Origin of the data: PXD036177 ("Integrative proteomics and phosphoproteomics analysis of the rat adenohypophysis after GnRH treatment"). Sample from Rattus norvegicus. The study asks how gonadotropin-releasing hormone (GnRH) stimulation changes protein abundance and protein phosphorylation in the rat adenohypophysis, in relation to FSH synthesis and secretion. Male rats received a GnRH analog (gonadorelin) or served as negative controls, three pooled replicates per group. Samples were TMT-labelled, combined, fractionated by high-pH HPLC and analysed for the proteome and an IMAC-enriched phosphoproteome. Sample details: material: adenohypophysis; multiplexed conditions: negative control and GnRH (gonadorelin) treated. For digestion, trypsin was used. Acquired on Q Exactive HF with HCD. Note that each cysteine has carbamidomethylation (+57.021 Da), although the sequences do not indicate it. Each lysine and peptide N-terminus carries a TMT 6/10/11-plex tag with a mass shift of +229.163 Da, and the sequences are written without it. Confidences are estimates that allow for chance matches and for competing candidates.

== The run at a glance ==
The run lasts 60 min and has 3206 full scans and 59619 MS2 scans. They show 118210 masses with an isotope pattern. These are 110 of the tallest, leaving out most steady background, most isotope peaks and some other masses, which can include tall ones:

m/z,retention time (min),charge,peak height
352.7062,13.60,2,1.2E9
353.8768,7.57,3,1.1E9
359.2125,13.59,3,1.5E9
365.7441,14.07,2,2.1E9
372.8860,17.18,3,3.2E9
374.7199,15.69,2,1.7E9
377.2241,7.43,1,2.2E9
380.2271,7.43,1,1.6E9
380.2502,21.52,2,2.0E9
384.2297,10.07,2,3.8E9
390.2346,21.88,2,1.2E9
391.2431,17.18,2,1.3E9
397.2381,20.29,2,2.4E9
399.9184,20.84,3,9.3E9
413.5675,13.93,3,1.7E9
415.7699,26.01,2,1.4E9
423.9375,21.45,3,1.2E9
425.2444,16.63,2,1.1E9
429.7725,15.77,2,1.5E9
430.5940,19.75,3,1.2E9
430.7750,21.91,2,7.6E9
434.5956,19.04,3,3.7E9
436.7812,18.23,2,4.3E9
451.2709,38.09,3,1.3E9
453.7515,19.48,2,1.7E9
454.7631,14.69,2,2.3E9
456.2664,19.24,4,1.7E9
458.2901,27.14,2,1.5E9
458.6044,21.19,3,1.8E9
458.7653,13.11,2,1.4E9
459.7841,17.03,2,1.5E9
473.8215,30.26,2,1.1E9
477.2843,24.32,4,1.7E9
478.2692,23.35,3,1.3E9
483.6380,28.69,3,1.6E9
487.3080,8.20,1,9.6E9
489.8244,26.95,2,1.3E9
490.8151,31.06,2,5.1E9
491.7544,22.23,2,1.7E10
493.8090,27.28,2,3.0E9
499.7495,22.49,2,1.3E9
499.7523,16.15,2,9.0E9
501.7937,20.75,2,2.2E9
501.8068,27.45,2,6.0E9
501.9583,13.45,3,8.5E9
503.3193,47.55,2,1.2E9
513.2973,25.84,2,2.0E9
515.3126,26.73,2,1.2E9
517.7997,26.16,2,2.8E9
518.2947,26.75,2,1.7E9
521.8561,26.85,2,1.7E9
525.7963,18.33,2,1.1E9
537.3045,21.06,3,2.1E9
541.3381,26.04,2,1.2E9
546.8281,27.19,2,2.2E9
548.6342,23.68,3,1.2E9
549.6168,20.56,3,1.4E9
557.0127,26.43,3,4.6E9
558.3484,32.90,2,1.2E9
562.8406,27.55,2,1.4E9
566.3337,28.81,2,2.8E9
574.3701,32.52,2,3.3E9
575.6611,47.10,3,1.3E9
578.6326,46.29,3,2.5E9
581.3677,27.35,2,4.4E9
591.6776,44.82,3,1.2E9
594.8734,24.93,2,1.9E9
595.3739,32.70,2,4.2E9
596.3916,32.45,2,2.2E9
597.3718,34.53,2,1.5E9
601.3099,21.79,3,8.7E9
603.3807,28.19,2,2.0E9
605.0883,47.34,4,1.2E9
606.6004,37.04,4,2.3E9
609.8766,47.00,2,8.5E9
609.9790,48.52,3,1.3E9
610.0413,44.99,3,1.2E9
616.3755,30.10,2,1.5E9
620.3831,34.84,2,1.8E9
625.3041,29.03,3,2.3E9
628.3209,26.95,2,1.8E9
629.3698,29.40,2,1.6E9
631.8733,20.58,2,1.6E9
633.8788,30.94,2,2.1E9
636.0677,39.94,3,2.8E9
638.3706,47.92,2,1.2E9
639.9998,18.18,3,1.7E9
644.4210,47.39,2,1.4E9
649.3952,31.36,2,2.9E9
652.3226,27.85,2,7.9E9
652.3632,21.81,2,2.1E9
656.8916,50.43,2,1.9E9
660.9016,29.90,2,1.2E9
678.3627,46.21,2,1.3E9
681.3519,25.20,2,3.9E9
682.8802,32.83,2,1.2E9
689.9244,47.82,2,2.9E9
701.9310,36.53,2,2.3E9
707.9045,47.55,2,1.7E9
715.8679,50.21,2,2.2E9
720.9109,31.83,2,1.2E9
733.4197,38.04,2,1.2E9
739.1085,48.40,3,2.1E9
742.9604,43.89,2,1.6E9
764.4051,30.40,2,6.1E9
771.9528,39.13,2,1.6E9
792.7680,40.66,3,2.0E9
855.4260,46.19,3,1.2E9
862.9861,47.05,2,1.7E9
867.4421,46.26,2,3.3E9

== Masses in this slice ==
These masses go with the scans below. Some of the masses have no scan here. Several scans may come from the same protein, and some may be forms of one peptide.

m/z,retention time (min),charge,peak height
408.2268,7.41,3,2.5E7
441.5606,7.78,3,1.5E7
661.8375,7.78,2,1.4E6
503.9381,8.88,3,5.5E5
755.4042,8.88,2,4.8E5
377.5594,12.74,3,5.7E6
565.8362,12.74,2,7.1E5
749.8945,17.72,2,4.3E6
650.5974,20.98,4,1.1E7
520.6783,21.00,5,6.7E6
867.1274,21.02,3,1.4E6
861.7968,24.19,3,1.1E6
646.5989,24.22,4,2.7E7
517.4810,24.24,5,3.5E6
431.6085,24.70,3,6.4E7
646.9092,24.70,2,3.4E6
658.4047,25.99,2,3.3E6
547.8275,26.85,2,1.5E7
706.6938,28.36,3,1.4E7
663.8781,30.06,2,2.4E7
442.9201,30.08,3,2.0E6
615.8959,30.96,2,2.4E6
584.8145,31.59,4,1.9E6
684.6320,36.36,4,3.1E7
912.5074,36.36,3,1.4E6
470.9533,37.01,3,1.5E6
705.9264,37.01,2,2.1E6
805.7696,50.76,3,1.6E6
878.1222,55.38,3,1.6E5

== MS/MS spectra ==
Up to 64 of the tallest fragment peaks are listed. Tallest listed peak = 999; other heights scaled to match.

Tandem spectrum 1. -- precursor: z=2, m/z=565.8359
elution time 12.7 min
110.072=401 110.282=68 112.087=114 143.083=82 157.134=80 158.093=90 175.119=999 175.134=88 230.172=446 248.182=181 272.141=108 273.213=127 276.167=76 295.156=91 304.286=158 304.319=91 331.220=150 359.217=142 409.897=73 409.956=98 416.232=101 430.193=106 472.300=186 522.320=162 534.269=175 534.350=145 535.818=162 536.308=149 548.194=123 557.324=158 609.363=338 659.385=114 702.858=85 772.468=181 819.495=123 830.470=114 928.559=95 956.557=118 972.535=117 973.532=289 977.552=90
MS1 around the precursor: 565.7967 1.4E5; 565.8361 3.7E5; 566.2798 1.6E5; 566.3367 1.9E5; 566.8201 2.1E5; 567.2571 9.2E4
Best hit: ELHPLHR
Estimated probability: 95%
Ions assigned:
110.072=401[H immonium] 110.282=68[?] 112.087=114[R-NH3 immonium] 143.083=82[?] 157.134=80[?] 158.093=90[y(1)-NH3] 175.119=999[y(1)] 175.134=88[?] 230.172=446[cleaved tag] 248.182=181[?] 272.141=108[?] 273.213=127[?] 276.167=76[?] 295.156=91[y(2)-NH3] 304.286=158[?] 304.319=91[?] 331.220=150[a(1)] 359.217=142[b(1)] 409.897=73[?] 409.956=98[?] 416.232=101[?] 430.193=106[?] 472.300=186[b(2)] 522.320=162[y(4)] 534.269=175[?] 534.350=145[?] 535.818=162[?] 536.308=149[?] 548.194=123[?] 557.324=158[p-NH3++] 609.363=338[b(3)] 659.385=114[y(5)] 702.858=85[?] 772.468=181[y(6)] 819.495=123[b(5)] 830.470=114[?] 928.559=95[?] 956.557=118[b(6)] 972.535=117[?] 973.532=289[?] 977.552=90[?]

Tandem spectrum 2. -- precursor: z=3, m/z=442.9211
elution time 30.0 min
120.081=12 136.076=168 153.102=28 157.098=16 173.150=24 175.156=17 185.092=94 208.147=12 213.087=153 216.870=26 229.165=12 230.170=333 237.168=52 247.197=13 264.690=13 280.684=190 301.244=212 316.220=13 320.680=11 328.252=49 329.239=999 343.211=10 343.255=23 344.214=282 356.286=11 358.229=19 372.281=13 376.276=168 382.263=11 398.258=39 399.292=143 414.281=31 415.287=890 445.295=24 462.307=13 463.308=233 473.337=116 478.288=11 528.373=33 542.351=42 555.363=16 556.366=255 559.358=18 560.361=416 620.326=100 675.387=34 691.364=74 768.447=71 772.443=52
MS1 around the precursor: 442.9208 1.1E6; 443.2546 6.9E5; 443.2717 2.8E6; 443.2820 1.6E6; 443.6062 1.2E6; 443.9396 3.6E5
Best hit: QFDAYPK
Estimated probability: 90%
Ions assigned:
120.081=12[F immonium] 136.076=168[Y immonium] 153.102=28[?] 157.098=16[?] 173.150=24[?] 175.156=17[?] 185.092=94[?] 208.147=12[?] 213.087=153[?] 216.870=26[?] 229.165=12[?] 230.170=333[cleaved tag] 237.168=52[y(2)++] 247.197=13[?] 264.690=13[?] 280.684=190[?] 301.244=212[?] 316.220=13[?] 320.680=11[?] 328.252=49[?] 329.239=999[?] 343.211=10[?] 343.255=23[?] 344.214=282[?] 356.286=11[?] 358.229=19[b(1)] 372.281=13[?] 376.276=168[y(1)] 382.263=11[?] 398.258=39[?] 399.292=143[?] 414.281=31[?] 415.287=890[?] 445.295=24[?] 462.307=13[?] 463.308=233[?] 473.337=116[?] 478.288=11[?] 528.373=33[?] 542.351=42[?] 555.363=16[?] 556.366=255[?] 559.358=18[?] 560.361=416[?] 620.326=100[b(3)] 675.387=34[?] 691.364=74[b(4)] 768.447=71[?] 772.443=52[?]

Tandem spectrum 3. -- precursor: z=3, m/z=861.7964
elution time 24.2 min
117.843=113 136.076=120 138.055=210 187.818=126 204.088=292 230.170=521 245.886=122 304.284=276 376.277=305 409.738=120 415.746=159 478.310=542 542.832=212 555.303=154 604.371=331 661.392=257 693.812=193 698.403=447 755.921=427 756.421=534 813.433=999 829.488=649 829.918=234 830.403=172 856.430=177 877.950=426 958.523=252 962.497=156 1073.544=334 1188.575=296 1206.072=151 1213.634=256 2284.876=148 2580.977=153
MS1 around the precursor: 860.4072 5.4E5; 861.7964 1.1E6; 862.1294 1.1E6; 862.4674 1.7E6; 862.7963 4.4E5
Best hit: KRPDEVPDDDEPAGPMK
Estimated probability: 99%
Ions assigned:
117.843=113[?] 136.076=120[?] 138.055=210[?] 187.818=126[?] 204.088=292[?] 230.170=521[cleaved tag] 245.886=122[?] 304.284=276[?] 376.277=305[y(1)] 409.738=120[?] 415.746=159[?] 478.310=542[b(4)++] 542.832=212[b(5)++] 555.303=154[?] 604.371=331[y(3)] 661.392=257[y(4)] 693.812=193[?] 698.403=447[b(8)++] 755.921=427[b(9)++] 756.421=534[b(9)++ isotope] 813.433=999[b(10)++] 829.488=649[y(6)] 829.918=234[?] 830.403=172[?] 856.430=177[?] 877.950=426[b(11)++] 958.523=252[y(7)] 962.497=156[?] 1073.544=334[y(8)] 1188.575=296[y(9)] 1206.072=151[?] 1213.634=256[?] 2284.876=148[?] 2580.977=153[?]

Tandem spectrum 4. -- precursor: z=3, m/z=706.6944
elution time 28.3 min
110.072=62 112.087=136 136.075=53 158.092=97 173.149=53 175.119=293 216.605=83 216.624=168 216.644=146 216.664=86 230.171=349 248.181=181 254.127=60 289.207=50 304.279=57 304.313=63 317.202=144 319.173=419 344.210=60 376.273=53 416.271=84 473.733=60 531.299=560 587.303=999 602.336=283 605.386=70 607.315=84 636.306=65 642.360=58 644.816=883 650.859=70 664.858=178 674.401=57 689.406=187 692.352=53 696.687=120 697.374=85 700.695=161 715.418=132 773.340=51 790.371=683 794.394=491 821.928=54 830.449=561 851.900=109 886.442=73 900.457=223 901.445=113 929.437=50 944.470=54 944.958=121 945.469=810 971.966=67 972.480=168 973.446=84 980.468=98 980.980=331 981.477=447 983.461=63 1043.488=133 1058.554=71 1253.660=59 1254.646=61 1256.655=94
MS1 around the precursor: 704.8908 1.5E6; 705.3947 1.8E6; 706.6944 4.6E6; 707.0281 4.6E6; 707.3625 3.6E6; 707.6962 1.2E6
Best hit: SVDALDDINRPGSTESGR
Estimated probability: 99%
Ions assigned:
110.072=62[?] 112.087=136[R-NH3 immonium] 136.075=53[?] 158.092=97[y(1)-NH3] 173.149=53[?] 175.119=293[y(1)] 216.605=83[?] 216.624=168[?] 216.644=146[?] 216.664=86[?] 230.171=349[cleaved tag] 248.181=181[?] 254.127=60[?] 289.207=50[a(1)] 304.279=57[?] 304.313=63[?] 317.202=144[b(1)] 319.173=419[y(3)] 344.210=60[?] 376.273=53[?] 416.271=84[b(2)] 473.733=60[y(9)++] 531.299=560[b(3)] 587.303=999[y(11)++] 602.336=283[b(4)] 605.386=70[?] 607.315=84[?] 636.306=65[y(6)] 642.360=58[?] 644.816=883[y(12)++] 650.859=70[?] 664.858=178[b(10)++] 674.401=57[?] 689.406=187[?] 692.352=53[?] 696.687=120[?] 697.374=85[?] 700.695=161[p-H2O+++] 715.418=132[b(5)] 773.340=51[y(8)-NH3] 790.371=683[y(8)] 794.394=491[y(15)++] 821.928=54[?] 830.449=561[b(6)] 851.900=109[y(16)++] 886.442=73[?] 900.457=223[b(15)++] 901.445=113[y(17)++] 929.437=50[y(9)-NH3] 944.470=54[?] 944.958=121[?] 945.469=810[b(7)] 971.966=67[?] 972.480=168[b(17)++] 973.446=84[?] 980.468=98[?] 980.980=331[?] 981.477=447[?] 983.461=63[?] 1043.488=133[y(10)-NH3] 1058.554=71[b(8)] 1253.660=59[?] 1254.646=61[?] 1256.655=94[?]

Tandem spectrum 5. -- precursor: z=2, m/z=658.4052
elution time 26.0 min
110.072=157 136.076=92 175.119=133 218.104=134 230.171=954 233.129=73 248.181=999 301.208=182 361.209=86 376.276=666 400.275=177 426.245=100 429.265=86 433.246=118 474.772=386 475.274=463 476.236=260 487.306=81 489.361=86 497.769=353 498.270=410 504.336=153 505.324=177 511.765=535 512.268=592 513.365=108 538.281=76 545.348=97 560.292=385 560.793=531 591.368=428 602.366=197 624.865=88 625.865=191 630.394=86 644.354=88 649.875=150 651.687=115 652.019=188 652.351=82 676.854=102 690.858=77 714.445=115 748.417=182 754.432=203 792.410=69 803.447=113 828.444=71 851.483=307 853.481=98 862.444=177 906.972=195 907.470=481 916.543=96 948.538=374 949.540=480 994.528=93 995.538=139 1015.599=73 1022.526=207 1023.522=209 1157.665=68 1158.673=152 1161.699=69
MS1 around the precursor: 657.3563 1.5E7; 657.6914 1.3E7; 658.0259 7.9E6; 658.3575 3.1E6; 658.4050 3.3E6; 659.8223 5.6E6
Best hit: AVLSNPEK
Estimated probability: 65%
Ions assigned:
110.072=157[?] 136.076=92[?] 175.119=133[?] 218.104=134[?] 230.171=954[cleaved tag] 233.129=73[?] 248.181=999[?] 301.208=182[b(1)] 361.209=86[?] 376.276=666[y(1)] 400.275=177[b(2)] 426.245=100[?] 429.265=86[?] 433.246=118[?] 474.772=386[?] 475.274=463[?] 476.236=260[?] 487.306=81[y(2)-H2O] 489.361=86[?] 497.769=353[?] 498.270=410[?] 504.336=153[?] 505.324=177[y(2)] 511.765=535[?] 512.268=592[?] 513.365=108[b(3)] 538.281=76[?] 545.348=97[?] 560.292=385[?] 560.793=531[?] 591.368=428[?] 602.366=197[y(3)] 624.865=88[?] 625.865=191[?] 630.394=86[?] 644.354=88[?] 649.875=150[?] 651.687=115[?] 652.019=188[?] 652.351=82[?] 676.854=102[?] 690.858=77[?] 714.445=115[b(5)] 748.417=182[?] 754.432=203[?] 792.410=69[?] 803.447=113[y(5)] 828.444=71[?] 851.483=307[?] 853.481=98[?] 862.444=177[?] 906.972=195[?] 907.470=481[?] 916.543=96[y(6)] 948.538=374[?] 949.540=480[?] 994.528=93[?] 995.538=139[?] 1015.599=73[y(7)] 1022.526=207[?] 1023.522=209[?] 1157.665=68[?] 1158.673=152[?] 1161.699=69[?]

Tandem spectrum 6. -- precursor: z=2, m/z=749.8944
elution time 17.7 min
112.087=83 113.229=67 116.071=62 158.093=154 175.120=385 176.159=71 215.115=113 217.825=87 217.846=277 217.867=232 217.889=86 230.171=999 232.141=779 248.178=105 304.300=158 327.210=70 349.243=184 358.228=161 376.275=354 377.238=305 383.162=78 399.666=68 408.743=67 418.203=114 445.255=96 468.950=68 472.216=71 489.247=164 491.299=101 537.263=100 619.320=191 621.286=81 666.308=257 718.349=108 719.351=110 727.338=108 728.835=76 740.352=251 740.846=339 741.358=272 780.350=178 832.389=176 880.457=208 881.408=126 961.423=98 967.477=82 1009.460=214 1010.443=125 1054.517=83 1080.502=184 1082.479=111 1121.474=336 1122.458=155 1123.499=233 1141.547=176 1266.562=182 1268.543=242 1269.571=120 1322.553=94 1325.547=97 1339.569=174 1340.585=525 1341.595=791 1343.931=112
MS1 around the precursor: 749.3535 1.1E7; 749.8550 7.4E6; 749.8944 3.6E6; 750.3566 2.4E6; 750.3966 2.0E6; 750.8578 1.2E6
Best hit: QSSSPYEDK
Estimated probability: 90%
Ions assigned:
112.087=83[?] 113.229=67[?] 116.071=62[?] 158.093=154[?] 175.120=385[?] 176.159=71[?] 215.115=113[?] 217.825=87[?] 217.846=277[?] 217.867=232[?] 217.889=86[?] 230.171=999[?] 232.141=779[?] 248.178=105[?] 304.300=158[?] 327.210=70[?] 349.243=184[?] 358.228=161[b(1)] 376.275=354[y(1)] 377.238=305[?] 383.162=78[?] 399.666=68[?] 408.743=67[?] 418.203=114[?] 445.255=96[b(2)] 468.950=68[?] 472.216=71[?] 489.247=164[?] 491.299=101[y(2)] 537.263=100[?] 619.320=191[b(4)] 621.286=81[?] 666.308=257[?] 718.349=108[?] 719.351=110[?] 727.338=108[?] 728.835=76[?] 740.352=251[?] 740.846=339[?] 741.358=272[?] 780.350=178[?] 832.389=176[?] 880.457=208[y(5)] 881.408=126[?] 961.423=98[?] 967.477=82[y(6)] 1009.460=214[?] 1010.443=125[?] 1054.517=83[y(7)] 1080.502=184[?] 1082.479=111[?] 1121.474=336[?] 1122.458=155[?] 1123.499=233[b(8)] 1141.547=176[y(8)] 1266.562=182[?] 1268.543=242[?] 1269.571=120[?] 1322.553=94[?] 1325.547=97[?] 1339.569=174[?] 1340.585=525[?] 1341.595=791[?] 1343.931=112[?]

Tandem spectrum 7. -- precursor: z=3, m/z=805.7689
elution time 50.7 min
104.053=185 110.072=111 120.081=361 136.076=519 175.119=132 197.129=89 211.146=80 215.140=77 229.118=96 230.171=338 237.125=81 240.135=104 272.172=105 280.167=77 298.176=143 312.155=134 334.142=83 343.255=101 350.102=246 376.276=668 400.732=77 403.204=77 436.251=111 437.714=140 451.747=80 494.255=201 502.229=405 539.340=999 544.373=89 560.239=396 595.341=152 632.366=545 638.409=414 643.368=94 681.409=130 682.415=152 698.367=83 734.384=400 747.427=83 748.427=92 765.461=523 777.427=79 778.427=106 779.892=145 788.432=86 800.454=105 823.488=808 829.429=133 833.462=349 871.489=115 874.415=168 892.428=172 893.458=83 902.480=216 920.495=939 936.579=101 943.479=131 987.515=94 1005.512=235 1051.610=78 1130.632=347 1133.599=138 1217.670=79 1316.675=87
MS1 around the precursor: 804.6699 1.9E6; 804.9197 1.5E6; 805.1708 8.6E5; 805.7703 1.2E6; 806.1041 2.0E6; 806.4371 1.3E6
Best hit: LEFDVSPLSM[Oxidation]DIGQVYK
Estimated probability: 99%
Ions assigned:
104.053=185[M immonium] 110.072=111[?] 120.081=361[F immonium] 136.076=519[Y immonium] 175.119=132[?] 197.129=89[?] 211.146=80[PL internal] 215.140=77[?] 229.118=96[DI internal] 230.171=338[cleaved tag] 237.125=81[?] 240.135=104[?] 272.172=105[?] 280.167=77[SPL-H2O internal] 298.176=143[SPL internal] 312.155=134[?] 334.142=83[?] 343.255=101[b(1)] 350.102=246[SM[Oxidation]D internal] 376.276=668[y(1)] 400.732=77[?] 403.204=77[?] 436.251=111[?] 437.714=140[?] 451.747=80[?] 494.255=201[?] 502.229=405[?] 539.340=999[y(2)] 544.373=89[?] 560.239=396[PLSM[Oxidation]D internal] 595.341=152[?] 632.366=545[?] 638.409=414[y(3)] 643.368=94[?] 681.409=130[?] 682.415=152[?] 698.367=83[?] 734.384=400[?] 747.427=83[?] 748.427=92[?] 765.461=523[?] 777.427=79[?] 778.427=106[?] 779.892=145[?] 788.432=86[?] 800.454=105[?] 823.488=808[y(5)] 829.429=133[?] 833.462=349[b(5)] 871.489=115[?] 874.415=168[?] 892.428=172[?] 893.458=83[?] 902.480=216[b(6)-H2O] 920.495=939[b(6)] 936.579=101[y(6)] 943.479=131[?] 987.515=94[?] 1005.512=235[?] 1051.610=78[y(7)] 1130.632=347[b(8)] 1133.599=138[?] 1217.670=79[b(9)] 1316.675=87[?]

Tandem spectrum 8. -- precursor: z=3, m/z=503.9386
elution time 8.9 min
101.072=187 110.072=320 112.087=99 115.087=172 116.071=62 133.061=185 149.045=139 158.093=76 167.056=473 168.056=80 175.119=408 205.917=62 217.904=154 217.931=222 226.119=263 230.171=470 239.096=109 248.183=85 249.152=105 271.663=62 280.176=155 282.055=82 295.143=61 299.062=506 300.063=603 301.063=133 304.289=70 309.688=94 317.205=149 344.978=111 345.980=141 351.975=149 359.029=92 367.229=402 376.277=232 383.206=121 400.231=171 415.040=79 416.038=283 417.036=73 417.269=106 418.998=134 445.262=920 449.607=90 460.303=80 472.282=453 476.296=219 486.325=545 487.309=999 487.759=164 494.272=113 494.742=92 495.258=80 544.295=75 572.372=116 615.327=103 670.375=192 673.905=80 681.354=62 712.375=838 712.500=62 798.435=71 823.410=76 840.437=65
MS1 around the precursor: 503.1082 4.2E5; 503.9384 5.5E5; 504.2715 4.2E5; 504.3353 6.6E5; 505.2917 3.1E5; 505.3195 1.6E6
Best hit: SQPQQPSQPQR
Estimated probability: 99%
Ions assigned:
101.072=187[Q immonium] 110.072=320[?] 112.087=99[R-NH3 immonium] 115.087=172[?] 116.071=62[?] 133.061=185[?] 149.045=139[?] 158.093=76[y(1)-NH3] 167.056=473[?] 168.056=80[?] 175.119=408[y(1)] 205.917=62[?] 217.904=154[?] 217.931=222[?] 226.119=263[?] 230.171=470[cleaved tag] 239.096=109[?] 248.183=85[?] 249.152=105[?] 271.663=62[?] 280.176=155[?] 282.055=82[?] 295.143=61[?] 299.062=506[?] 300.063=603[?] 301.063=133[?] 304.289=70[?] 309.688=94[?] 317.205=149[b(1)] 344.978=111[?] 345.980=141[?] 351.975=149[?] 359.029=92[?] 367.229=402[?] 376.277=232[?] 383.206=121[y(3)-NH3] 400.231=171[y(3)] 415.040=79[?] 416.038=283[?] 417.036=73[?] 417.269=106[a(2)] 418.998=134[?] 445.262=920[b(2)] 449.607=90[?] 460.303=80[?] 472.282=453[?] 476.296=219[?] 486.325=545[?] 487.309=999[?] 487.759=164[?] 494.272=113[?] 494.742=92[?] 495.258=80[?] 544.295=75[?] 572.372=116[?] 615.327=103[y(5)] 670.375=192[b(4)] 673.905=80[?] 681.354=62[?] 712.375=838[y(6)] 712.500=62[?] 798.435=71[b(5)] 823.410=76[y(7)-NH3] 840.437=65[y(7)]

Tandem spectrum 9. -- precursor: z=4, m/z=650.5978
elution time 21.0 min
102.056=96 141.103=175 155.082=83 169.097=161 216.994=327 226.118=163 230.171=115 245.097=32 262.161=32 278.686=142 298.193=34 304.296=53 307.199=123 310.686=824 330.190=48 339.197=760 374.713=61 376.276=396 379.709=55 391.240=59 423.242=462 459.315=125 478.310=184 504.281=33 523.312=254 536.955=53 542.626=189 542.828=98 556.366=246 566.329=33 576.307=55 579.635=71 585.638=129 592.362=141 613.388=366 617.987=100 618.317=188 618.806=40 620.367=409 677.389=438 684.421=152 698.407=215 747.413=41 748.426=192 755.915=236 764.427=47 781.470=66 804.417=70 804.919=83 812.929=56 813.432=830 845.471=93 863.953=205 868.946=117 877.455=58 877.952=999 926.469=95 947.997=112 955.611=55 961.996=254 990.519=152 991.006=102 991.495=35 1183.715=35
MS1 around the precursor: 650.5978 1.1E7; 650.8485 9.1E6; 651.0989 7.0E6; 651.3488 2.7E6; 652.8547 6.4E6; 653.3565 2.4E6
Against scan 3, the neutral mass is about 15.99 Da heavier. Shared peaks include scan 3's b(4)++, b(5)++, b(8)++, b(9)++, b(10)++, b(11)++ and y(1). Shifted by that mass: that scan's y(3) to 620.367, y(4) to 677.389, y(6) to 845.471.
Best hit: KRPDEVPDDDEPAGPM[Oxidation]K
Estimated probability: 99%
Ions assigned:
102.056=96[E immonium] 141.103=175[PA-CO internal] 155.082=83[GP internal] 169.097=161[PA internal] 216.994=327[?] 226.118=163[PAG internal] 230.171=115[cleaved tag] 245.097=32[PM[Oxidation] internal] 262.161=32[y(2)++] 278.686=142[y(3)-CH4SO++] 298.193=34[?] 304.296=53[?] 307.199=123[y(4)-CH4SO++] 310.686=824[y(3)++] 330.190=48[?] 339.197=760[y(4)++] 374.713=61[y(5)++] 376.276=396[y(1)] 379.709=55[?] 391.240=59[y(6)-CH4SO++] 423.242=462[y(6)++] 459.315=125[y(2)-CH4SO] 478.310=184[b(4)++] 504.281=33[b(9)+++] 523.312=254[y(2)] 536.955=53[?] 542.626=189[b(10)+++] 542.828=98[b(5)++] 556.366=246[y(3)-CH4SO] 566.329=33[?] 576.307=55[?] 579.635=71[?] 585.638=129[b(11)+++] 592.362=141[b(6)++] 613.388=366[y(4)-CH4SO] 617.987=100[b(12)+++] 618.317=188[b(12)+++ isotope] 618.806=40[?] 620.367=409[y(3)] 677.389=438[y(4)] 684.421=152[y(5)-CH4SO] 698.407=215[b(8)++] 747.413=41[b(9)-NH3++] 748.426=192[y(5)] 755.915=236[b(9)++] 764.427=47[?] 781.470=66[?] 804.417=70[b(10)-H2O++] 804.919=83[b(10)-NH3++] 812.929=56[?] 813.432=830[b(10)++] 845.471=93[y(6)] 863.953=205[?] 868.946=117[b(11)-H2O++] 877.455=58[?] 877.952=999[b(11)++] 926.469=95[b(12)++] 947.997=112[?] 955.611=55[b(4)] 961.996=254[b(13)++] 990.519=152[b(14)++] 991.006=102[?] 991.495=35[?] 1183.715=35[b(6)]

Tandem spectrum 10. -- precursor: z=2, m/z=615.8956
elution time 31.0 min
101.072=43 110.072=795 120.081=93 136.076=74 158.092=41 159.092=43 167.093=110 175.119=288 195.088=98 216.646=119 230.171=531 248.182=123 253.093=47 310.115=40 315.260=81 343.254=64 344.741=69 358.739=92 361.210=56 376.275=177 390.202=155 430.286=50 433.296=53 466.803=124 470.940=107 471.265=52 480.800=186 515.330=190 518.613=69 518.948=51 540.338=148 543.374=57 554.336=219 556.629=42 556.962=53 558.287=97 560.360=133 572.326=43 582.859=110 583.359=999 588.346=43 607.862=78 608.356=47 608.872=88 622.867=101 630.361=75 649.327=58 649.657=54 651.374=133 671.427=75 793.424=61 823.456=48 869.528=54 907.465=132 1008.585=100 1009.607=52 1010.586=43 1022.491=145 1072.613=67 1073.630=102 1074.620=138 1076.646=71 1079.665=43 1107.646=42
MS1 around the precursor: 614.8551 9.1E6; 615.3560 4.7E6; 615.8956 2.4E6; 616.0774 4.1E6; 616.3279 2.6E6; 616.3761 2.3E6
Best hit: SLLQPSK
Estimated probability: 85%
Ions assigned:
101.072=43[Q immonium] 110.072=795[?] 120.081=93[?] 136.076=74[?] 158.092=41[?] 159.092=43[?] 167.093=110[?] 175.119=288[?] 195.088=98[?] 216.646=119[?] 230.171=531[cleaved tag] 248.182=123[?] 253.093=47[?] 310.115=40[?] 315.260=81[?] 343.254=64[?] 344.741=69[?] 358.739=92[?] 361.210=56[?] 376.275=177[y(1)] 390.202=155[?] 430.286=50[b(2)] 433.296=53[?] 466.803=124[?] 470.940=107[?] 471.265=52[?] 480.800=186[?] 515.330=190[?] 518.613=69[?] 518.948=51[?] 540.338=148[?] 543.374=57[b(3)] 554.336=219[?] 556.629=42[?] 556.962=53[?] 558.287=97[?] 560.360=133[y(3)] 572.326=43[?] 582.859=110[?] 583.359=999[?] 588.346=43[?] 607.862=78[?] 608.356=47[?] 608.872=88[?] 622.867=101[?] 630.361=75[?] 649.327=58[?] 649.657=54[?] 651.374=133[?] 671.427=75[b(4)] 793.424=61[?] 823.456=48[?] 869.528=54[?] 907.465=132[?] 1008.585=100[?] 1009.607=52[?] 1010.586=43[?] 1022.491=145[?] 1072.613=67[?] 1073.630=102[?] 1074.620=138[?] 1076.646=71[?] 1079.665=43[?] 1107.646=42[?]
Probable second peptide in the scan: KEPFFHGHDNYDQLVR, 4+, precursor 615.83. Ions: y(1) 175.119, y(4) 515.330, y(5) 630.361, y(6) 793.424, y(7) 907.465, y(8) 1022.491

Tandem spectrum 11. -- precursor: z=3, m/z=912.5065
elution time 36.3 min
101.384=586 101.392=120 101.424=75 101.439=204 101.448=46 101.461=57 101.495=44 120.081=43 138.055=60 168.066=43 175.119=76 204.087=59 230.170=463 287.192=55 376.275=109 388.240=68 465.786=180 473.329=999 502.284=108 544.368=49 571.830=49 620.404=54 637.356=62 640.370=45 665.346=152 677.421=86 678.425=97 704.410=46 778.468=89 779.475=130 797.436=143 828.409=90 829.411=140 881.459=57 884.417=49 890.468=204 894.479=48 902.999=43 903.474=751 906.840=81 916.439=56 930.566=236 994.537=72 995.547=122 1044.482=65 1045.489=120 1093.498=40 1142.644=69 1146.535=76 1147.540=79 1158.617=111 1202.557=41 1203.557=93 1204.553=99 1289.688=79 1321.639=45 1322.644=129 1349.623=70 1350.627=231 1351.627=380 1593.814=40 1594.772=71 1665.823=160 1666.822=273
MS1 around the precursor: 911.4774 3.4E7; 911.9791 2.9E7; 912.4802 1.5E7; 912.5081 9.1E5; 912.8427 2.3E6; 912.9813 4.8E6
Best hit: VKEDPDQGESMKPLTFAR
Estimated probability: 90%
Ions assigned:
101.384=586[?] 101.392=120[?] 101.424=75[?] 101.439=204[?] 101.448=46[?] 101.461=57[?] 101.495=44[?] 120.081=43[F immonium] 138.055=60[?] 168.066=43[?] 175.119=76[y(1)] 204.087=59[?] 230.170=463[cleaved tag] 287.192=55[?] 376.275=109[?] 388.240=68[?] 465.786=180[b(4)++] 473.329=999[?] 502.284=108[?] 544.368=49[?] 571.830=49[b(6)++] 620.404=54[?] 637.356=62[?] 640.370=45[y(9)++] 665.346=152[?] 677.421=86[?] 678.425=97[?] 704.410=46[y(6)] 778.468=89[?] 779.475=130[?] 797.436=143[y(12)++] 828.409=90[?] 829.411=140[b(11)-NH3++] 881.459=57[?] 884.417=49[?] 890.468=204[?] 894.479=48[y(14)-H2O++] 902.999=43[?] 903.474=751[y(14)++] 906.840=81[p-NH3+++] 916.439=56[?] 930.566=236[b(4)] 994.537=72[?] 995.547=122[?] 1044.482=65[?] 1045.489=120[?] 1093.498=40[?] 1142.644=69[b(6)] 1146.535=76[?] 1147.540=79[?] 1158.617=111[?] 1202.557=41[?] 1203.557=93[?] 1204.553=99[?] 1289.688=79[?] 1321.639=45[?] 1322.644=129[?] 1349.623=70[?] 1350.627=231[?] 1351.627=380[?] 1593.814=40[?] 1594.772=71[?] 1665.823=160[?] 1666.822=273[?]
Probable second peptide in the scan: GTNYYSETGFPK, 2+, precursor 911.48. Ions: y(1) 376.275, b(2) 388.240, y(2) 473.329, b(3) 502.284, b(4) 665.346, y(4) 677.421, y(5) 778.468, b(5) 828.409, y(7) 994.537, b(7) 1044.482, b(9) 1202.557, b(10) 1349.623

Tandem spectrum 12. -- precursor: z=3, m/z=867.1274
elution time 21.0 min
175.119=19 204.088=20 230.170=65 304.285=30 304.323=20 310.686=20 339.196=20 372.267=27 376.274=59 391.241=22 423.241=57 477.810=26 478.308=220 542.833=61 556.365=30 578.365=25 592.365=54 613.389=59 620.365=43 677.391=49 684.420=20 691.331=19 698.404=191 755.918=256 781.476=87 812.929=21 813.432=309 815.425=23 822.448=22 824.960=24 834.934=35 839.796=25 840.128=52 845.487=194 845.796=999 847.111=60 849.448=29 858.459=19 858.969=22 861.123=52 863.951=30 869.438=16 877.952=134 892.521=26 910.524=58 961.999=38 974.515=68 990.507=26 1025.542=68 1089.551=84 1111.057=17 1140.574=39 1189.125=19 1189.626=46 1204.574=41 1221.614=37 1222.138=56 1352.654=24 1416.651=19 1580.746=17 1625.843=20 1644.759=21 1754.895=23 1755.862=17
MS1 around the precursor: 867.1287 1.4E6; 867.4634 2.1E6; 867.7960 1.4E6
The same neutral mass as scan 9, in a different charge state and at about the same time. Shared peaks include that scan's b(13)++, b(14)++, y(1), y(3), y(3)++, y(4), y(4)++ and y(6)++.
Best hit: KRPDEVPDDDEPAGPM[Oxidation]K
Estimated probability: 99%
Ions assigned:
175.119=19[?] 204.088=20[?] 230.170=65[cleaved tag] 304.285=30[?] 304.323=20[?] 310.686=20[y(3)++] 339.196=20[y(4)++] 372.267=27[b(2)++] 376.274=59[y(1)] 391.241=22[y(6)-CH4SO++] 423.241=57[y(6)++] 477.810=26[?] 478.308=220[b(4)++] 542.833=61[b(5)++] 556.365=30[y(3)-CH4SO] 578.365=25[?] 592.365=54[b(6)++] 613.389=59[y(4)-CH4SO] 620.365=43[y(3)] 677.391=49[y(4)] 684.420=20[y(5)-CH4SO] 691.331=19[?] 698.404=191[b(8)++] 755.918=256[b(9)++] 781.476=87[y(6)-CH4SO] 812.929=21[?] 813.432=309[b(10)++] 815.425=23[?] 822.448=22[?] 824.960=24[?] 834.934=35[?] 839.796=25[?] 840.128=52[?] 845.487=194[?] 845.796=999[p-CH4SO+++] 847.111=60[?] 849.448=29[?] 858.459=19[?] 858.969=22[?] 861.123=52[p-H2O+++] 863.951=30[?] 869.438=16[b(11)-NH3++] 877.952=134[b(11)++] 892.521=26[?] 910.524=58[y(7)-CH4SO] 961.999=38[b(13)++] 974.515=68[y(7)] 990.507=26[b(14)++] 1025.542=68[y(8)-CH4SO] 1089.551=84[y(8)] 1111.057=17[?] 1140.574=39[y(9)-CH4SO] 1189.125=19[?] 1189.626=46[?] 1204.574=41[y(9)] 1221.614=37[?] 1222.138=56[?] 1352.654=24[y(11)-CH4SO] 1416.651=19[y(11)] 1580.746=17[?] 1625.843=20[b(10)] 1644.759=21[y(13)] 1754.895=23[b(11)] 1755.862=17[?]

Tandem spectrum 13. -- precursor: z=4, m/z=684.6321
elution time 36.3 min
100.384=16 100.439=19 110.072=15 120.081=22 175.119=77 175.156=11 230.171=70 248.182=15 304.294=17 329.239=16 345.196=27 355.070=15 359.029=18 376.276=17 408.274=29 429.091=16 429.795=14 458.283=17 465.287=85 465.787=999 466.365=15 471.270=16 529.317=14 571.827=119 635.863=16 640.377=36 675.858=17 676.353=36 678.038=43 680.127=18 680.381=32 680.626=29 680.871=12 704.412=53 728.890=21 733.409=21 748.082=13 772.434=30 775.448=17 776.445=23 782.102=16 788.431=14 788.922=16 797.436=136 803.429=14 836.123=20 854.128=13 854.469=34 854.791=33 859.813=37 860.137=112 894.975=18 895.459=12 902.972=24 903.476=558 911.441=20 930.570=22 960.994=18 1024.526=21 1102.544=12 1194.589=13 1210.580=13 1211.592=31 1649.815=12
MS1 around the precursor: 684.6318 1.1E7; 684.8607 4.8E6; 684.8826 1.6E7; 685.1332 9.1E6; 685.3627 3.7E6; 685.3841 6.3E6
Same neutral mass as scan 11, in a different charge state and at about the same time. The peaks in common include scan 11's b(4), b(4)++, b(6)++, y(1), y(6), y(9)++, y(12)++ and y(14)++.
Best hit: VKEDPDQGESMKPLTFAR
Estimated probability: 99%
Ions assigned:
100.384=16[?] 100.439=19[?] 110.072=15[?] 120.081=22[F immonium] 175.119=77[y(1)] 175.156=11[?] 230.171=70[cleaved tag] 248.182=15[?] 304.294=17[?] 329.239=16[b(1)] 345.196=27[?] 355.070=15[?] 359.029=18[?] 376.276=17[?] 408.274=29[b(3)++] 429.091=16[?] 429.795=14[?] 458.283=17[?] 465.287=85[?] 465.787=999[b(4)++] 466.365=15[?] 471.270=16[?] 529.317=14[?] 571.827=119[b(6)++] 635.863=16[b(7)++] 640.377=36[y(9)++] 675.858=17[?] 676.353=36[?] 678.038=43[b(12)+++] 680.127=18[p-H2O++++] 680.381=32[p-NH3++++] 680.626=29[p-NH3++++ isotope] 680.871=12[p-NH3++++ 2nd isotope] 704.412=53[y(6)] 728.890=21[b(9)++] 733.409=21[y(11)++] 748.082=13[b(14)+++] 772.434=30[?] 775.448=17[?] 776.445=23[?] 782.102=16[?] 788.431=14[y(12)-H2O++] 788.922=16[y(12)-NH3++] 797.436=136[y(12)++] 803.429=14[?] 836.123=20[?] 854.128=13[?] 854.469=34[b(17)+++] 854.791=33[?] 859.813=37[?] 860.137=112[?] 894.975=18[?] 895.459=12[?] 902.972=24[?] 903.476=558[y(14)++] 911.441=20[?] 930.570=22[b(4)] 960.994=18[y(15)++] 1024.526=21[?] 1102.544=12[?] 1194.589=13[?] 1210.580=13[?] 1211.592=31[?] 1649.815=12[?]

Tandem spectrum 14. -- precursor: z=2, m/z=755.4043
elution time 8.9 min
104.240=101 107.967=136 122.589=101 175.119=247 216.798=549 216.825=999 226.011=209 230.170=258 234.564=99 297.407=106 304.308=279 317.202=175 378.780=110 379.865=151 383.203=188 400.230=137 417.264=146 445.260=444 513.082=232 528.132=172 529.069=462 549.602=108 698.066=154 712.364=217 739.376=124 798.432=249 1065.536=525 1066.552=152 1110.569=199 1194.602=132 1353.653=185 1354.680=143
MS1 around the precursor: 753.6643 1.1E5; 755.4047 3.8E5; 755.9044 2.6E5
Same neutral mass as scan 8, in a different charge state and at about the same time. Recurring here: scan 8's b(1), b(2), b(5), y(1), y(3) and y(6).
Best hit: SQPQQPSQPQR
Estimated probability: 98%
Ions assigned:
104.240=101[?] 107.967=136[?] 122.589=101[?] 175.119=247[y(1)] 216.798=549[?] 216.825=999[?] 226.011=209[?] 230.170=258[cleaved tag] 234.564=99[?] 297.407=106[?] 304.308=279[?] 317.202=175[b(1)] 378.780=110[?] 379.865=151[?] 383.203=188[y(3)-NH3] 400.230=137[y(3)] 417.264=146[a(2)] 445.260=444[b(2)] 513.082=232[?] 528.132=172[?] 529.069=462[?] 549.602=108[?] 698.066=154[?] 712.364=217[y(6)] 739.376=124[?] 798.432=249[b(5)] 1065.536=525[y(9)] 1066.552=152[?] 1110.569=199[b(8)] 1194.602=132[?] 1353.653=185[?] 1354.680=143[?]

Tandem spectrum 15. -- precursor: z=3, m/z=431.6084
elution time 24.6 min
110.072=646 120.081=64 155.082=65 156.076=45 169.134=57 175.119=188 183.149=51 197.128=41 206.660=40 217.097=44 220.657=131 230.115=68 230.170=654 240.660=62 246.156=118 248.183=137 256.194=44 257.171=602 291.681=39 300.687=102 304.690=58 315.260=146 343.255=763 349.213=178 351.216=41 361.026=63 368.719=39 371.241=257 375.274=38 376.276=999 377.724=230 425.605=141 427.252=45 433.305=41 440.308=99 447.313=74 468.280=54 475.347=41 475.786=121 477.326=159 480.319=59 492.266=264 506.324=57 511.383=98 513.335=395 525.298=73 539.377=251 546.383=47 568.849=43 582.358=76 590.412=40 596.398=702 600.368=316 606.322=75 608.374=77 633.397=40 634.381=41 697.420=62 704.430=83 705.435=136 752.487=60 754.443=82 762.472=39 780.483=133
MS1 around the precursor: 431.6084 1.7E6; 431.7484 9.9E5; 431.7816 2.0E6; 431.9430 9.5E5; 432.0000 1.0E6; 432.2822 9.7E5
Best hit: LPVGPSHK
Estimated probability: 99%
Ions assigned:
110.072=646[H immonium] 120.081=64[?] 155.082=65[GP internal] 156.076=45[?] 169.134=57[PV-CO internal] 175.119=188[?] 183.149=51[?] 197.128=41[PV internal] 206.660=40[?] 217.097=44[?] 220.657=131[?] 230.115=68[?] 230.170=654[cleaved tag] 240.660=62[?] 246.156=118[?] 248.183=137[?] 256.194=44[?] 257.171=602[y(2)++] 291.681=39[y(3)-H2O++] 300.687=102[y(3)++] 304.690=58[?] 315.260=146[a(1)] 343.255=763[b(1)] 349.213=178[y(4)++] 351.216=41[?] 361.026=63[?] 368.719=39[y(5)-H2O++] 371.241=257[?] 375.274=38[?] 376.276=999[y(1)] 377.724=230[y(5)++] 425.605=141[p-H2O+++] 427.252=45[?] 433.305=41[?] 440.308=99[b(2)] 447.313=74[?] 468.280=54[?] 475.347=41[?] 475.786=121[y(7)++] 477.326=159[?] 480.319=59[?] 492.266=264[?] 506.324=57[?] 511.383=98[a(3)] 513.335=395[y(2)] 525.298=73[?] 539.377=251[b(3)] 546.383=47[?] 568.849=43[?] 582.358=76[y(3)-H2O] 590.412=40[?] 596.398=702[b(4)] 600.368=316[y(3)] 606.322=75[?] 608.374=77[?] 633.397=40[?] 634.381=41[?] 697.420=62[y(4)] 704.430=83[?] 705.435=136[?] 752.487=60[a(6)] 754.443=82[y(5)] 762.472=39[b(6)-H2O] 780.483=133[b(6)]

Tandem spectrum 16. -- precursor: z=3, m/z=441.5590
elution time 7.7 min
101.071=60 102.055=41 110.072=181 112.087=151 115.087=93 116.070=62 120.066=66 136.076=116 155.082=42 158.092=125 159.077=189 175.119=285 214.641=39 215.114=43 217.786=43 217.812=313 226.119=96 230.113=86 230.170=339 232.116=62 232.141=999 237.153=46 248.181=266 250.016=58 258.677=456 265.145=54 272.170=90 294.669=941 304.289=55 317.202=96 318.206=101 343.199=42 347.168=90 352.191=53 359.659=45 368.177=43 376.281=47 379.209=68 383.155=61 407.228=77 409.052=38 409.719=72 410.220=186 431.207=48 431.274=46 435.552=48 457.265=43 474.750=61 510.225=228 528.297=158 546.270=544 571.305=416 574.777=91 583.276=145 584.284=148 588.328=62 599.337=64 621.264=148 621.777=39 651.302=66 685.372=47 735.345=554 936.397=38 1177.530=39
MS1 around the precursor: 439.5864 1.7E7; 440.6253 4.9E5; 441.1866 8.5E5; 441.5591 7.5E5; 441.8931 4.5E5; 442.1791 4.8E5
Best hit: SRDPQYDGR
Estimated probability: 99%
Ions assigned:
101.071=60[Q immonium] 102.055=41[?] 110.072=181[?] 112.087=151[R-NH3 immonium] 115.087=93[?] 116.070=62[?] 120.066=66[?] 136.076=116[Y immonium] 155.082=42[?] 158.092=125[y(1)-NH3] 159.077=189[?] 175.119=285[y(1)] 214.641=39[?] 215.114=43[y(2)-NH3] 217.786=43[?] 217.812=313[?] 226.119=96[PQ internal] 230.113=86[?] 230.170=339[cleaved tag] 232.116=62[?] 232.141=999[y(2)] 237.153=46[b(2)++] 248.181=266[?] 250.016=58[?] 258.677=456[?] 265.145=54[?] 272.170=90[?] 294.669=941[b(3)++] 304.289=55[?] 317.202=96[b(1)] 318.206=101[?] 343.199=42[b(4)++] 347.168=90[y(3)] 352.191=53[?] 359.659=45[y(6)-NH3++] 368.177=43[y(6)++] 376.281=47[?] 379.209=68[?] 383.155=61[?] 407.228=77[b(5)++] 409.052=38[?] 409.719=72[?] 410.220=186[?] 431.207=48[?] 431.274=46[?] 435.552=48[p-H2O+++] 457.265=43[?] 474.750=61[?] 510.225=228[y(4)] 528.297=158[?] 546.270=544[b(7)++] 571.305=416[b(3)-NH3] 574.777=91[b(8)++] 583.276=145[?] 584.284=148[?] 588.328=62[b(3)] 599.337=64[?] 621.264=148[y(5)-NH3] 621.777=39[?] 651.302=66[?] 685.372=47[b(4)] 735.345=554[y(6)] 936.397=38[?] 1177.530=39[?]

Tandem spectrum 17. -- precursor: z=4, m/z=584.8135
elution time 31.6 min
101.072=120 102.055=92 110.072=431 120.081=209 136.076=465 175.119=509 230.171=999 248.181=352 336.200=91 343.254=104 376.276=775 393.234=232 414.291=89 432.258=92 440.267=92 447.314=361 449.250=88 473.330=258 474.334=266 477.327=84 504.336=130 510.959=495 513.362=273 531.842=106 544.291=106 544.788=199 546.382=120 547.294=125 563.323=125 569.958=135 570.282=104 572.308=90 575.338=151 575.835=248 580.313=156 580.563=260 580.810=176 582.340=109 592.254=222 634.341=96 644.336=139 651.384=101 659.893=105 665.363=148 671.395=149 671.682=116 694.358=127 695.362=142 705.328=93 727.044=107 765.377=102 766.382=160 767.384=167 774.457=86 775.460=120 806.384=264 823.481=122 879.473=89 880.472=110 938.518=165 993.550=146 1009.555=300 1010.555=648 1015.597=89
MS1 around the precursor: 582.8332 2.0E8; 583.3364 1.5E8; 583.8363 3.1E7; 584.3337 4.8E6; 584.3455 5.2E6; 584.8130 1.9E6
Best hit: RGWAFKNPDTIEQCR
Estimated probability: 90%
Ions assigned:
101.072=120[Q immonium] 102.055=92[E immonium] 110.072=431[?] 120.081=209[F immonium] 136.076=465[?] 175.119=509[y(1)] 230.171=999[cleaved tag] 248.181=352[?] 336.200=91[?] 343.254=104[?] 376.276=775[?] 393.234=232[?] 414.291=89[?] 432.258=92[?] 440.267=92[b(7)+++] 447.314=361[?] 449.250=88[?] 473.330=258[?] 474.334=266[?] 477.327=84[?] 504.336=130[?] 510.959=495[b(9)+++] 513.362=273[?] 531.842=106[?] 544.291=106[?] 544.788=199[?] 546.382=120[?] 547.294=125[?] 563.323=125[?] 569.958=135[y(12)+++] 570.282=104[?] 572.308=90[?] 575.338=151[?] 575.835=248[?] 580.313=156[p-H2O++++] 580.563=260[p-NH3++++] 580.810=176[p-NH3++++ isotope] 582.340=109[b(11)+++] 592.254=222[y(4)] 634.341=96[?] 644.336=139[?] 651.384=101[b(7)-NH3++] 659.893=105[b(7)++] 665.363=148[?] 671.395=149[?] 671.682=116[?] 694.358=127[?] 695.362=142[?] 705.328=93[y(5)] 727.044=107[?] 765.377=102[?] 766.382=160[?] 767.384=167[?] 774.457=86[?] 775.460=120[?] 806.384=264[y(6)] 823.481=122[?] 879.473=89[?] 880.472=110[?] 938.518=165[?] 993.550=146[?] 1009.555=300[?] 1010.555=648[?] 1015.597=89[?]

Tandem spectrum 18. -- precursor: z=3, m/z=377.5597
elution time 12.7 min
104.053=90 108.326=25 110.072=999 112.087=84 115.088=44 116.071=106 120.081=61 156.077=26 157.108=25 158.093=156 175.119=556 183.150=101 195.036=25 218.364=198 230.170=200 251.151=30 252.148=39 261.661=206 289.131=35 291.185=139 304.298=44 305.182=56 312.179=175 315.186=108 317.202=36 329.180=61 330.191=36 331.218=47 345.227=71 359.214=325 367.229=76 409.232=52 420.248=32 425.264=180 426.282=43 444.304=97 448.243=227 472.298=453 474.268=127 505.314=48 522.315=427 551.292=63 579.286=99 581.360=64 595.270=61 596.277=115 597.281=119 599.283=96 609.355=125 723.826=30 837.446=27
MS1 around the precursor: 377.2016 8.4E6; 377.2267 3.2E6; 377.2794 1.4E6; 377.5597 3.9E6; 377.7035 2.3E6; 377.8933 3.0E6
The same neutral mass as scan 1, in a different charge state and at about the same time. The peaks in common include that scan's b(1), b(2), b(3), y(1) and y(4).
Best hit: ELHPLHR
Estimated probability: 99%
Ions assigned:
104.053=90[?] 108.326=25[?] 110.072=999[H immonium] 112.087=84[R-NH3 immonium] 115.088=44[?] 116.071=106[?] 120.081=61[?] 156.077=26[?] 157.108=25[y(1)-H2O] 158.093=156[y(1)-NH3] 175.119=556[y(1)] 183.150=101[?] 195.036=25[?] 218.364=198[?] 230.170=200[cleaved tag] 251.151=30[LH internal] 252.148=39[?] 261.661=206[y(4)++] 289.131=35[?] 291.185=139[?] 304.298=44[?] 305.182=56[b(3)++] 312.179=175[y(2)] 315.186=108[?] 317.202=36[?] 329.180=61[?] 330.191=36[y(5)++] 331.218=47[a(1)] 345.227=71[?] 359.214=325[b(1)] 367.229=76[?] 409.232=52[?] 420.248=32[?] 425.264=180[y(3)] 426.282=43[?] 444.304=97[a(2)] 448.243=227[?] 472.298=453[b(2)] 474.268=127[?] 505.314=48[?] 522.315=427[y(4)] 551.292=63[?] 579.286=99[?] 581.360=64[a(3)] 595.270=61[?] 596.277=115[?] 597.281=119[?] 599.283=96[?] 609.355=125[b(3)] 723.826=30[?] 837.446=27[?]

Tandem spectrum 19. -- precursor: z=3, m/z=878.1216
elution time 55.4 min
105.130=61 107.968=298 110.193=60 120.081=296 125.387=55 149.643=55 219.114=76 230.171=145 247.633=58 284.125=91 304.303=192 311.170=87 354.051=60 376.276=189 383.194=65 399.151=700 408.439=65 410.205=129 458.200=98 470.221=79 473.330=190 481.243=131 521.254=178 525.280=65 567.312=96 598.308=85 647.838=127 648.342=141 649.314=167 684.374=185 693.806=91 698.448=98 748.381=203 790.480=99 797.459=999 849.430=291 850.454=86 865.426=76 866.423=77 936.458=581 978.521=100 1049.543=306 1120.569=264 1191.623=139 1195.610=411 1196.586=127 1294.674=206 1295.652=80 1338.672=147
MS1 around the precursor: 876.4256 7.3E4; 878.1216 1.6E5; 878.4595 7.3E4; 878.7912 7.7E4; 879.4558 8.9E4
Best hit: LPEDLPADDVFAAISTVQMQSR
Estimated probability: 99%
Ions assigned:
105.130=61[?] 107.968=298[?] 110.193=60[?] 120.081=296[F immonium] 125.387=55[?] 149.643=55[?] 219.114=76[FA internal] 230.171=145[cleaved tag] 247.633=58[?] 284.125=91[PAD internal] 304.303=192[?] 311.170=87[?] 354.051=60[?] 376.276=189[?] 383.194=65[?] 399.151=700[PADD internal] 408.439=65[?] 410.205=129[?] 458.200=98[?] 470.221=79[?] 473.330=190[?] 481.243=131[?] 521.254=178[y(4)] 525.280=65[y(9)++] 567.312=96[?] 598.308=85[?] 647.838=127[?] 648.342=141[?] 649.314=167[y(5)] 684.374=185[b(4)] 693.806=91[?] 698.448=98[?] 748.381=203[y(6)] 790.480=99[?] 797.459=999[b(5)] 849.430=291[y(7)] 850.454=86[?] 865.426=76[?] 866.423=77[?] 936.458=581[y(8)] 978.521=100[?] 1049.543=306[y(9)] 1120.569=264[y(10)] 1191.623=139[y(11)] 1195.610=411[b(9)] 1196.586=127[?] 1294.674=206[b(10)] 1295.652=80[?] 1338.672=147[y(12)]

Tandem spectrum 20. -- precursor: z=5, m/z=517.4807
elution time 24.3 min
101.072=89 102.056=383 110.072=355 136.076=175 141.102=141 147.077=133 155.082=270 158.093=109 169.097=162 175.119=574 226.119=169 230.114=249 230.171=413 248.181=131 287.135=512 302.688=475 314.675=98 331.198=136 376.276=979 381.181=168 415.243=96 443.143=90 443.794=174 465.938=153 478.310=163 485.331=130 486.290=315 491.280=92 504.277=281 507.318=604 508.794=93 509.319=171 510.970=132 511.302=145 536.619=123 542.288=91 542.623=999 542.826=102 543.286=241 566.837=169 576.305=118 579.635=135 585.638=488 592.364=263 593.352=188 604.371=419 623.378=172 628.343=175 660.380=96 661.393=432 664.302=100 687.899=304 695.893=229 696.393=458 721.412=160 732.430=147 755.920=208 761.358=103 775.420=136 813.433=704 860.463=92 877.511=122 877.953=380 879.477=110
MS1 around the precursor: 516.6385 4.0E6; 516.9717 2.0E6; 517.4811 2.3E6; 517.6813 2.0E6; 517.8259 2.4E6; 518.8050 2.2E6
Same neutral mass as scan 3, at another charge and at about the same time. Shared peaks include that scan's b(4)++, b(5)++, b(9)++, b(10)++, b(11)++, y(1), y(3) and y(4).
Best hit: KRPDEVPDDDEPAGPMK
Estimated probability: 99%
Ions assigned:
101.072=89[?] 102.056=383[E immonium] 110.072=355[?] 136.076=175[?] 141.102=141[PA-CO internal] 147.077=133[?] 155.082=270[GP internal] 158.093=109[?] 169.097=162[PA internal] 175.119=574[?] 226.119=169[PAG internal] 230.114=249[?] 230.171=413[cleaved tag] 248.181=131[?] 287.135=512[?] 302.688=475[y(3)++] 314.675=98[?] 331.198=136[y(4)++] 376.276=979[y(1)] 381.181=168[?] 415.243=96[y(6)++] 443.143=90[PDDD internal] 443.794=174[?] 465.938=153[b(8)+++] 478.310=163[b(4)++] 485.331=130[?] 486.290=315[?] 491.280=92[?] 504.277=281[b(9)+++] 507.318=604[y(2)] 508.794=93[?] 509.319=171[?] 510.970=132[?] 511.302=145[?] 536.619=123[?] 542.288=91[?] 542.623=999[b(10)+++] 542.826=102[b(5)++] 543.286=241[?] 566.837=169[?] 576.305=118[?] 579.635=135[?] 585.638=488[b(11)+++] 592.364=263[b(6)++] 593.352=188[?] 604.371=419[y(3)] 623.378=172[?] 628.343=175[?] 660.380=96[?] 661.393=432[y(4)] 664.302=100[?] 687.899=304[?] 695.893=229[?] 696.393=458[?] 721.412=160[?] 732.430=147[y(5)] 755.920=208[b(9)++] 761.358=103[?] 775.420=136[?] 813.433=704[b(10)++] 860.463=92[?] 877.511=122[?] 877.953=380[b(11)++] 879.477=110[?]

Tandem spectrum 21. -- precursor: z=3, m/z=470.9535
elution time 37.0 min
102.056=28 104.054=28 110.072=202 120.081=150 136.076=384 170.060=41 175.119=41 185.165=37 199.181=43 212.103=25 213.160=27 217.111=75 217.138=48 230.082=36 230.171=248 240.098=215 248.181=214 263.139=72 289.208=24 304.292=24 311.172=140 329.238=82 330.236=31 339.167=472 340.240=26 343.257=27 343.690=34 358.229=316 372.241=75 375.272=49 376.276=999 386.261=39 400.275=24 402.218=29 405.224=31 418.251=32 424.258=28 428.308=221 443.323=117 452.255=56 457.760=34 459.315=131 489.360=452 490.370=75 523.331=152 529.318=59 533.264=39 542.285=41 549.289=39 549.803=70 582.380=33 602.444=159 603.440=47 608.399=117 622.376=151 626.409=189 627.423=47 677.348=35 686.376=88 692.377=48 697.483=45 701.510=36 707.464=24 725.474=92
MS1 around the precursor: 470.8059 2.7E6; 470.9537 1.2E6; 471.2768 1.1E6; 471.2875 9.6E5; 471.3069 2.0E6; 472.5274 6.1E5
Best hit: VVPTVYM[Oxidation]K
Estimated probability: 95%
Ions assigned:
102.056=28[?] 104.054=28[M immonium] 110.072=202[?] 120.081=150[?] 136.076=384[Y immonium] 170.060=41[?] 175.119=41[?] 185.165=37[?] 199.181=43[?] 212.103=25[?] 213.160=27[?] 217.111=75[?] 217.138=48[?] 230.082=36[?] 230.171=248[cleaved tag] 240.098=215[?] 248.181=214[?] 263.139=72[?] 289.208=24[?] 304.292=24[?] 311.172=140[?] 329.238=82[b(1)] 330.236=31[?] 339.167=472[?] 340.240=26[?] 343.257=27[?] 343.690=34[y(3)++] 358.229=316[?] 372.241=75[?] 375.272=49[?] 376.276=999[y(1)] 386.261=39[?] 400.275=24[?] 402.218=29[?] 405.224=31[?] 418.251=32[?] 424.258=28[?] 428.308=221[b(2)] 443.323=117[?] 452.255=56[?] 457.760=34[?] 459.315=131[y(2)-CH4SO] 489.360=452[?] 490.370=75[?] 523.331=152[?] 529.318=59[?] 533.264=39[?] 542.285=41[?] 549.289=39[?] 549.803=70[?] 582.380=33[?] 602.444=159[?] 603.440=47[?] 608.399=117[b(4)-H2O] 622.376=151[y(3)-CH4SO] 626.409=189[b(4)] 627.423=47[?] 677.348=35[?] 686.376=88[y(3)] 692.377=48[?] 697.483=45[a(5)] 701.510=36[?] 707.464=24[b(5)-H2O] 725.474=92[b(5)]

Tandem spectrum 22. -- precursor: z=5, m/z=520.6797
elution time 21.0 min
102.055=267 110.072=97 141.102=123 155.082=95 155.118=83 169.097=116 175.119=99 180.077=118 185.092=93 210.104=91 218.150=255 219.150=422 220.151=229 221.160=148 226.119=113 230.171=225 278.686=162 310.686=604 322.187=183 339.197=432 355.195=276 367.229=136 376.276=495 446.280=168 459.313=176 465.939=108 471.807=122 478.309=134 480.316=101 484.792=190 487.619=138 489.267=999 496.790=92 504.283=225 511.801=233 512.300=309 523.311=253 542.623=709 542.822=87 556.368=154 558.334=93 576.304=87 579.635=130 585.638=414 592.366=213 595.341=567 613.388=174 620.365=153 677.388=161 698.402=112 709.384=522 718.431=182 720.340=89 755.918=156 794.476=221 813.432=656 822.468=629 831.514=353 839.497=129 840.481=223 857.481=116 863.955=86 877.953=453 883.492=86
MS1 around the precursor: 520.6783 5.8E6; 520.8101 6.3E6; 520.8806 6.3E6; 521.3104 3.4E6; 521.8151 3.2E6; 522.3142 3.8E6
The same neutral mass as scan 9, in a different charge state and at about the same time. Recurring here: that scan's b(11)++, b(11)+++, y(1), y(2), y(3), y(3)++, y(4) and y(4)++.
Best hit: KRPDEVPDDDEPAGPM[Oxidation]K
Estimated probability: 99%
Ions assigned:
102.055=267[E immonium] 110.072=97[?] 141.102=123[?] 155.082=95[?] 155.118=83[?] 169.097=116[?] 175.119=99[?] 180.077=118[?] 185.092=93[?] 210.104=91[?] 218.150=255[?] 219.150=422[?] 220.151=229[?] 221.160=148[?] 226.119=113[PAG internal] 230.171=225[cleaved tag] 278.686=162[y(3)-CH4SO++] 310.686=604[y(3)++] 322.187=183[?] 339.197=432[y(4)++] 355.195=276[?] 367.229=136[?] 376.276=495[y(1)] 446.280=168[?] 459.313=176[y(2)-CH4SO] 465.939=108[b(8)+++] 471.807=122[?] 478.309=134[b(4)++] 480.316=101[?] 484.792=190[?] 487.619=138[?] 489.267=999[?] 496.790=92[?] 504.283=225[b(9)+++] 511.801=233[?] 512.300=309[?] 523.311=253[y(2)] 542.623=709[b(10)+++] 542.822=87[?] 556.368=154[y(3)-CH4SO] 558.334=93[?] 576.304=87[?] 579.635=130[?] 585.638=414[b(11)+++] 592.366=213[b(6)++] 595.341=567[?] 613.388=174[y(4)-CH4SO] 620.365=153[y(3)] 677.388=161[y(4)] 698.402=112[b(8)++] 709.384=522[?] 718.431=182[?] 720.340=89[?] 755.918=156[b(9)++] 794.476=221[?] 813.432=656[b(10)++] 822.468=629[?] 831.514=353[?] 839.497=129[?] 840.481=223[?] 857.481=116[?] 863.955=86[?] 877.953=453[b(11)++] 883.492=86[?]

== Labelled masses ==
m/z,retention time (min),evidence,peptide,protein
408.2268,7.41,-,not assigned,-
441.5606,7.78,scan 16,SRDPQYDGR,Lsr
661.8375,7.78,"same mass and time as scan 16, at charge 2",SRDPQYDGR,Lsr
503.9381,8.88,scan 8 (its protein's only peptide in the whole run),SQPQQPSQPQR,Emsy (rests on one peptide)
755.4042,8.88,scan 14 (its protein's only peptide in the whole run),SQPQQPSQPQR,Emsy (rests on one peptide)
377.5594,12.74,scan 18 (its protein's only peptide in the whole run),ELHPLHR,Rpusd2 (rests on one peptide)
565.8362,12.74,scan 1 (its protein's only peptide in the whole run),ELHPLHR,Rpusd2 (rests on one peptide)
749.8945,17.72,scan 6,QSSSPYEDK,Srrm2
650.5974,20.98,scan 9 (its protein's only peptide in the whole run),KRPDEVPDDDEPAGPM[Oxidation]K,Nptn (or a close relative) (rests on one peptide)
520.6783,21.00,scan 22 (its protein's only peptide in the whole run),KRPDEVPDDDEPAGPM[Oxidation]K,Nptn (or a close relative) (rests on one peptide)
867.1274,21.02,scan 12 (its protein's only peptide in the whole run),KRPDEVPDDDEPAGPM[Oxidation]K,Nptn (or a close relative) (rests on one peptide)
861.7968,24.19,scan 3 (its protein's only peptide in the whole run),KRPDEVPDDDEPAGPMK,Nptn (or a close relative) (rests on one peptide)
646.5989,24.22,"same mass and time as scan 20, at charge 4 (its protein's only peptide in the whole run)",KRPDEVPDDDEPAGPMK,Nptn (or a close relative) (rests on one peptide)
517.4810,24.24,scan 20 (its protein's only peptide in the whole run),KRPDEVPDDDEPAGPMK,Nptn (or a close relative) (rests on one peptide)
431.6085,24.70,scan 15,LPVGPSHK,Ndufa7
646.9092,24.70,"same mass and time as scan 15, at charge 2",LPVGPSHK,Ndufa7
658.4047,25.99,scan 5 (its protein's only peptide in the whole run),AVLSNPEK (uncertain),"Dnajb12, if the peptide is right (rests on one peptide)"
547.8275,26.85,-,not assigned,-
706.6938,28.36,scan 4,SVDALDDINRPGSTESGR,Lsr
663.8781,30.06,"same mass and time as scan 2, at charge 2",QFDAYPK,Ergic3
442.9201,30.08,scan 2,QFDAYPK,Ergic3
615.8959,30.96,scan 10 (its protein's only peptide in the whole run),SLLQPSK,60S ribosomal protein L7a (A0A0G2K6A5) (rests on one peptide)
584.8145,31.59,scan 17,RGWAFKNPDTIEQCR,Ergic3
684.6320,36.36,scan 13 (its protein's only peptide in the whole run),VKEDPDQGESMKPLTFAR,Glt8d1 (rests on one peptide)
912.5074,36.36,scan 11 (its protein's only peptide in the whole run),VKEDPDQGESMKPLTFAR,Glt8d1 (rests on one peptide)
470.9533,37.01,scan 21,VVPTVYM[Oxidation]K,Ergic3
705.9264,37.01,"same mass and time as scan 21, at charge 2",VVPTVYM[Oxidation]K,Ergic3
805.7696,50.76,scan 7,LEFDVSPLSM[Oxidation]DIGQVYK,Aasdhppt
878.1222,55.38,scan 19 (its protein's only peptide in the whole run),LPEDLPADDVFAAISTVQMQSR,Tbc1d14 (rests on one peptide)

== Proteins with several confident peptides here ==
- Scans 2, 17 and 21: 3 peptides of Endoplasmic reticulum-Golgi intermediate compartment protein (Ergic3, D3ZU83). These scans cover residues 64-70, 224-238 and 342-349 of its 443 residues.
- Scans 4 and 16: 2 peptides of Lipolysis-stimulated lipoprotein receptor (Lsr, Q9WU74). These scans cover residues 436-453 and 523-531 of its 593 residues.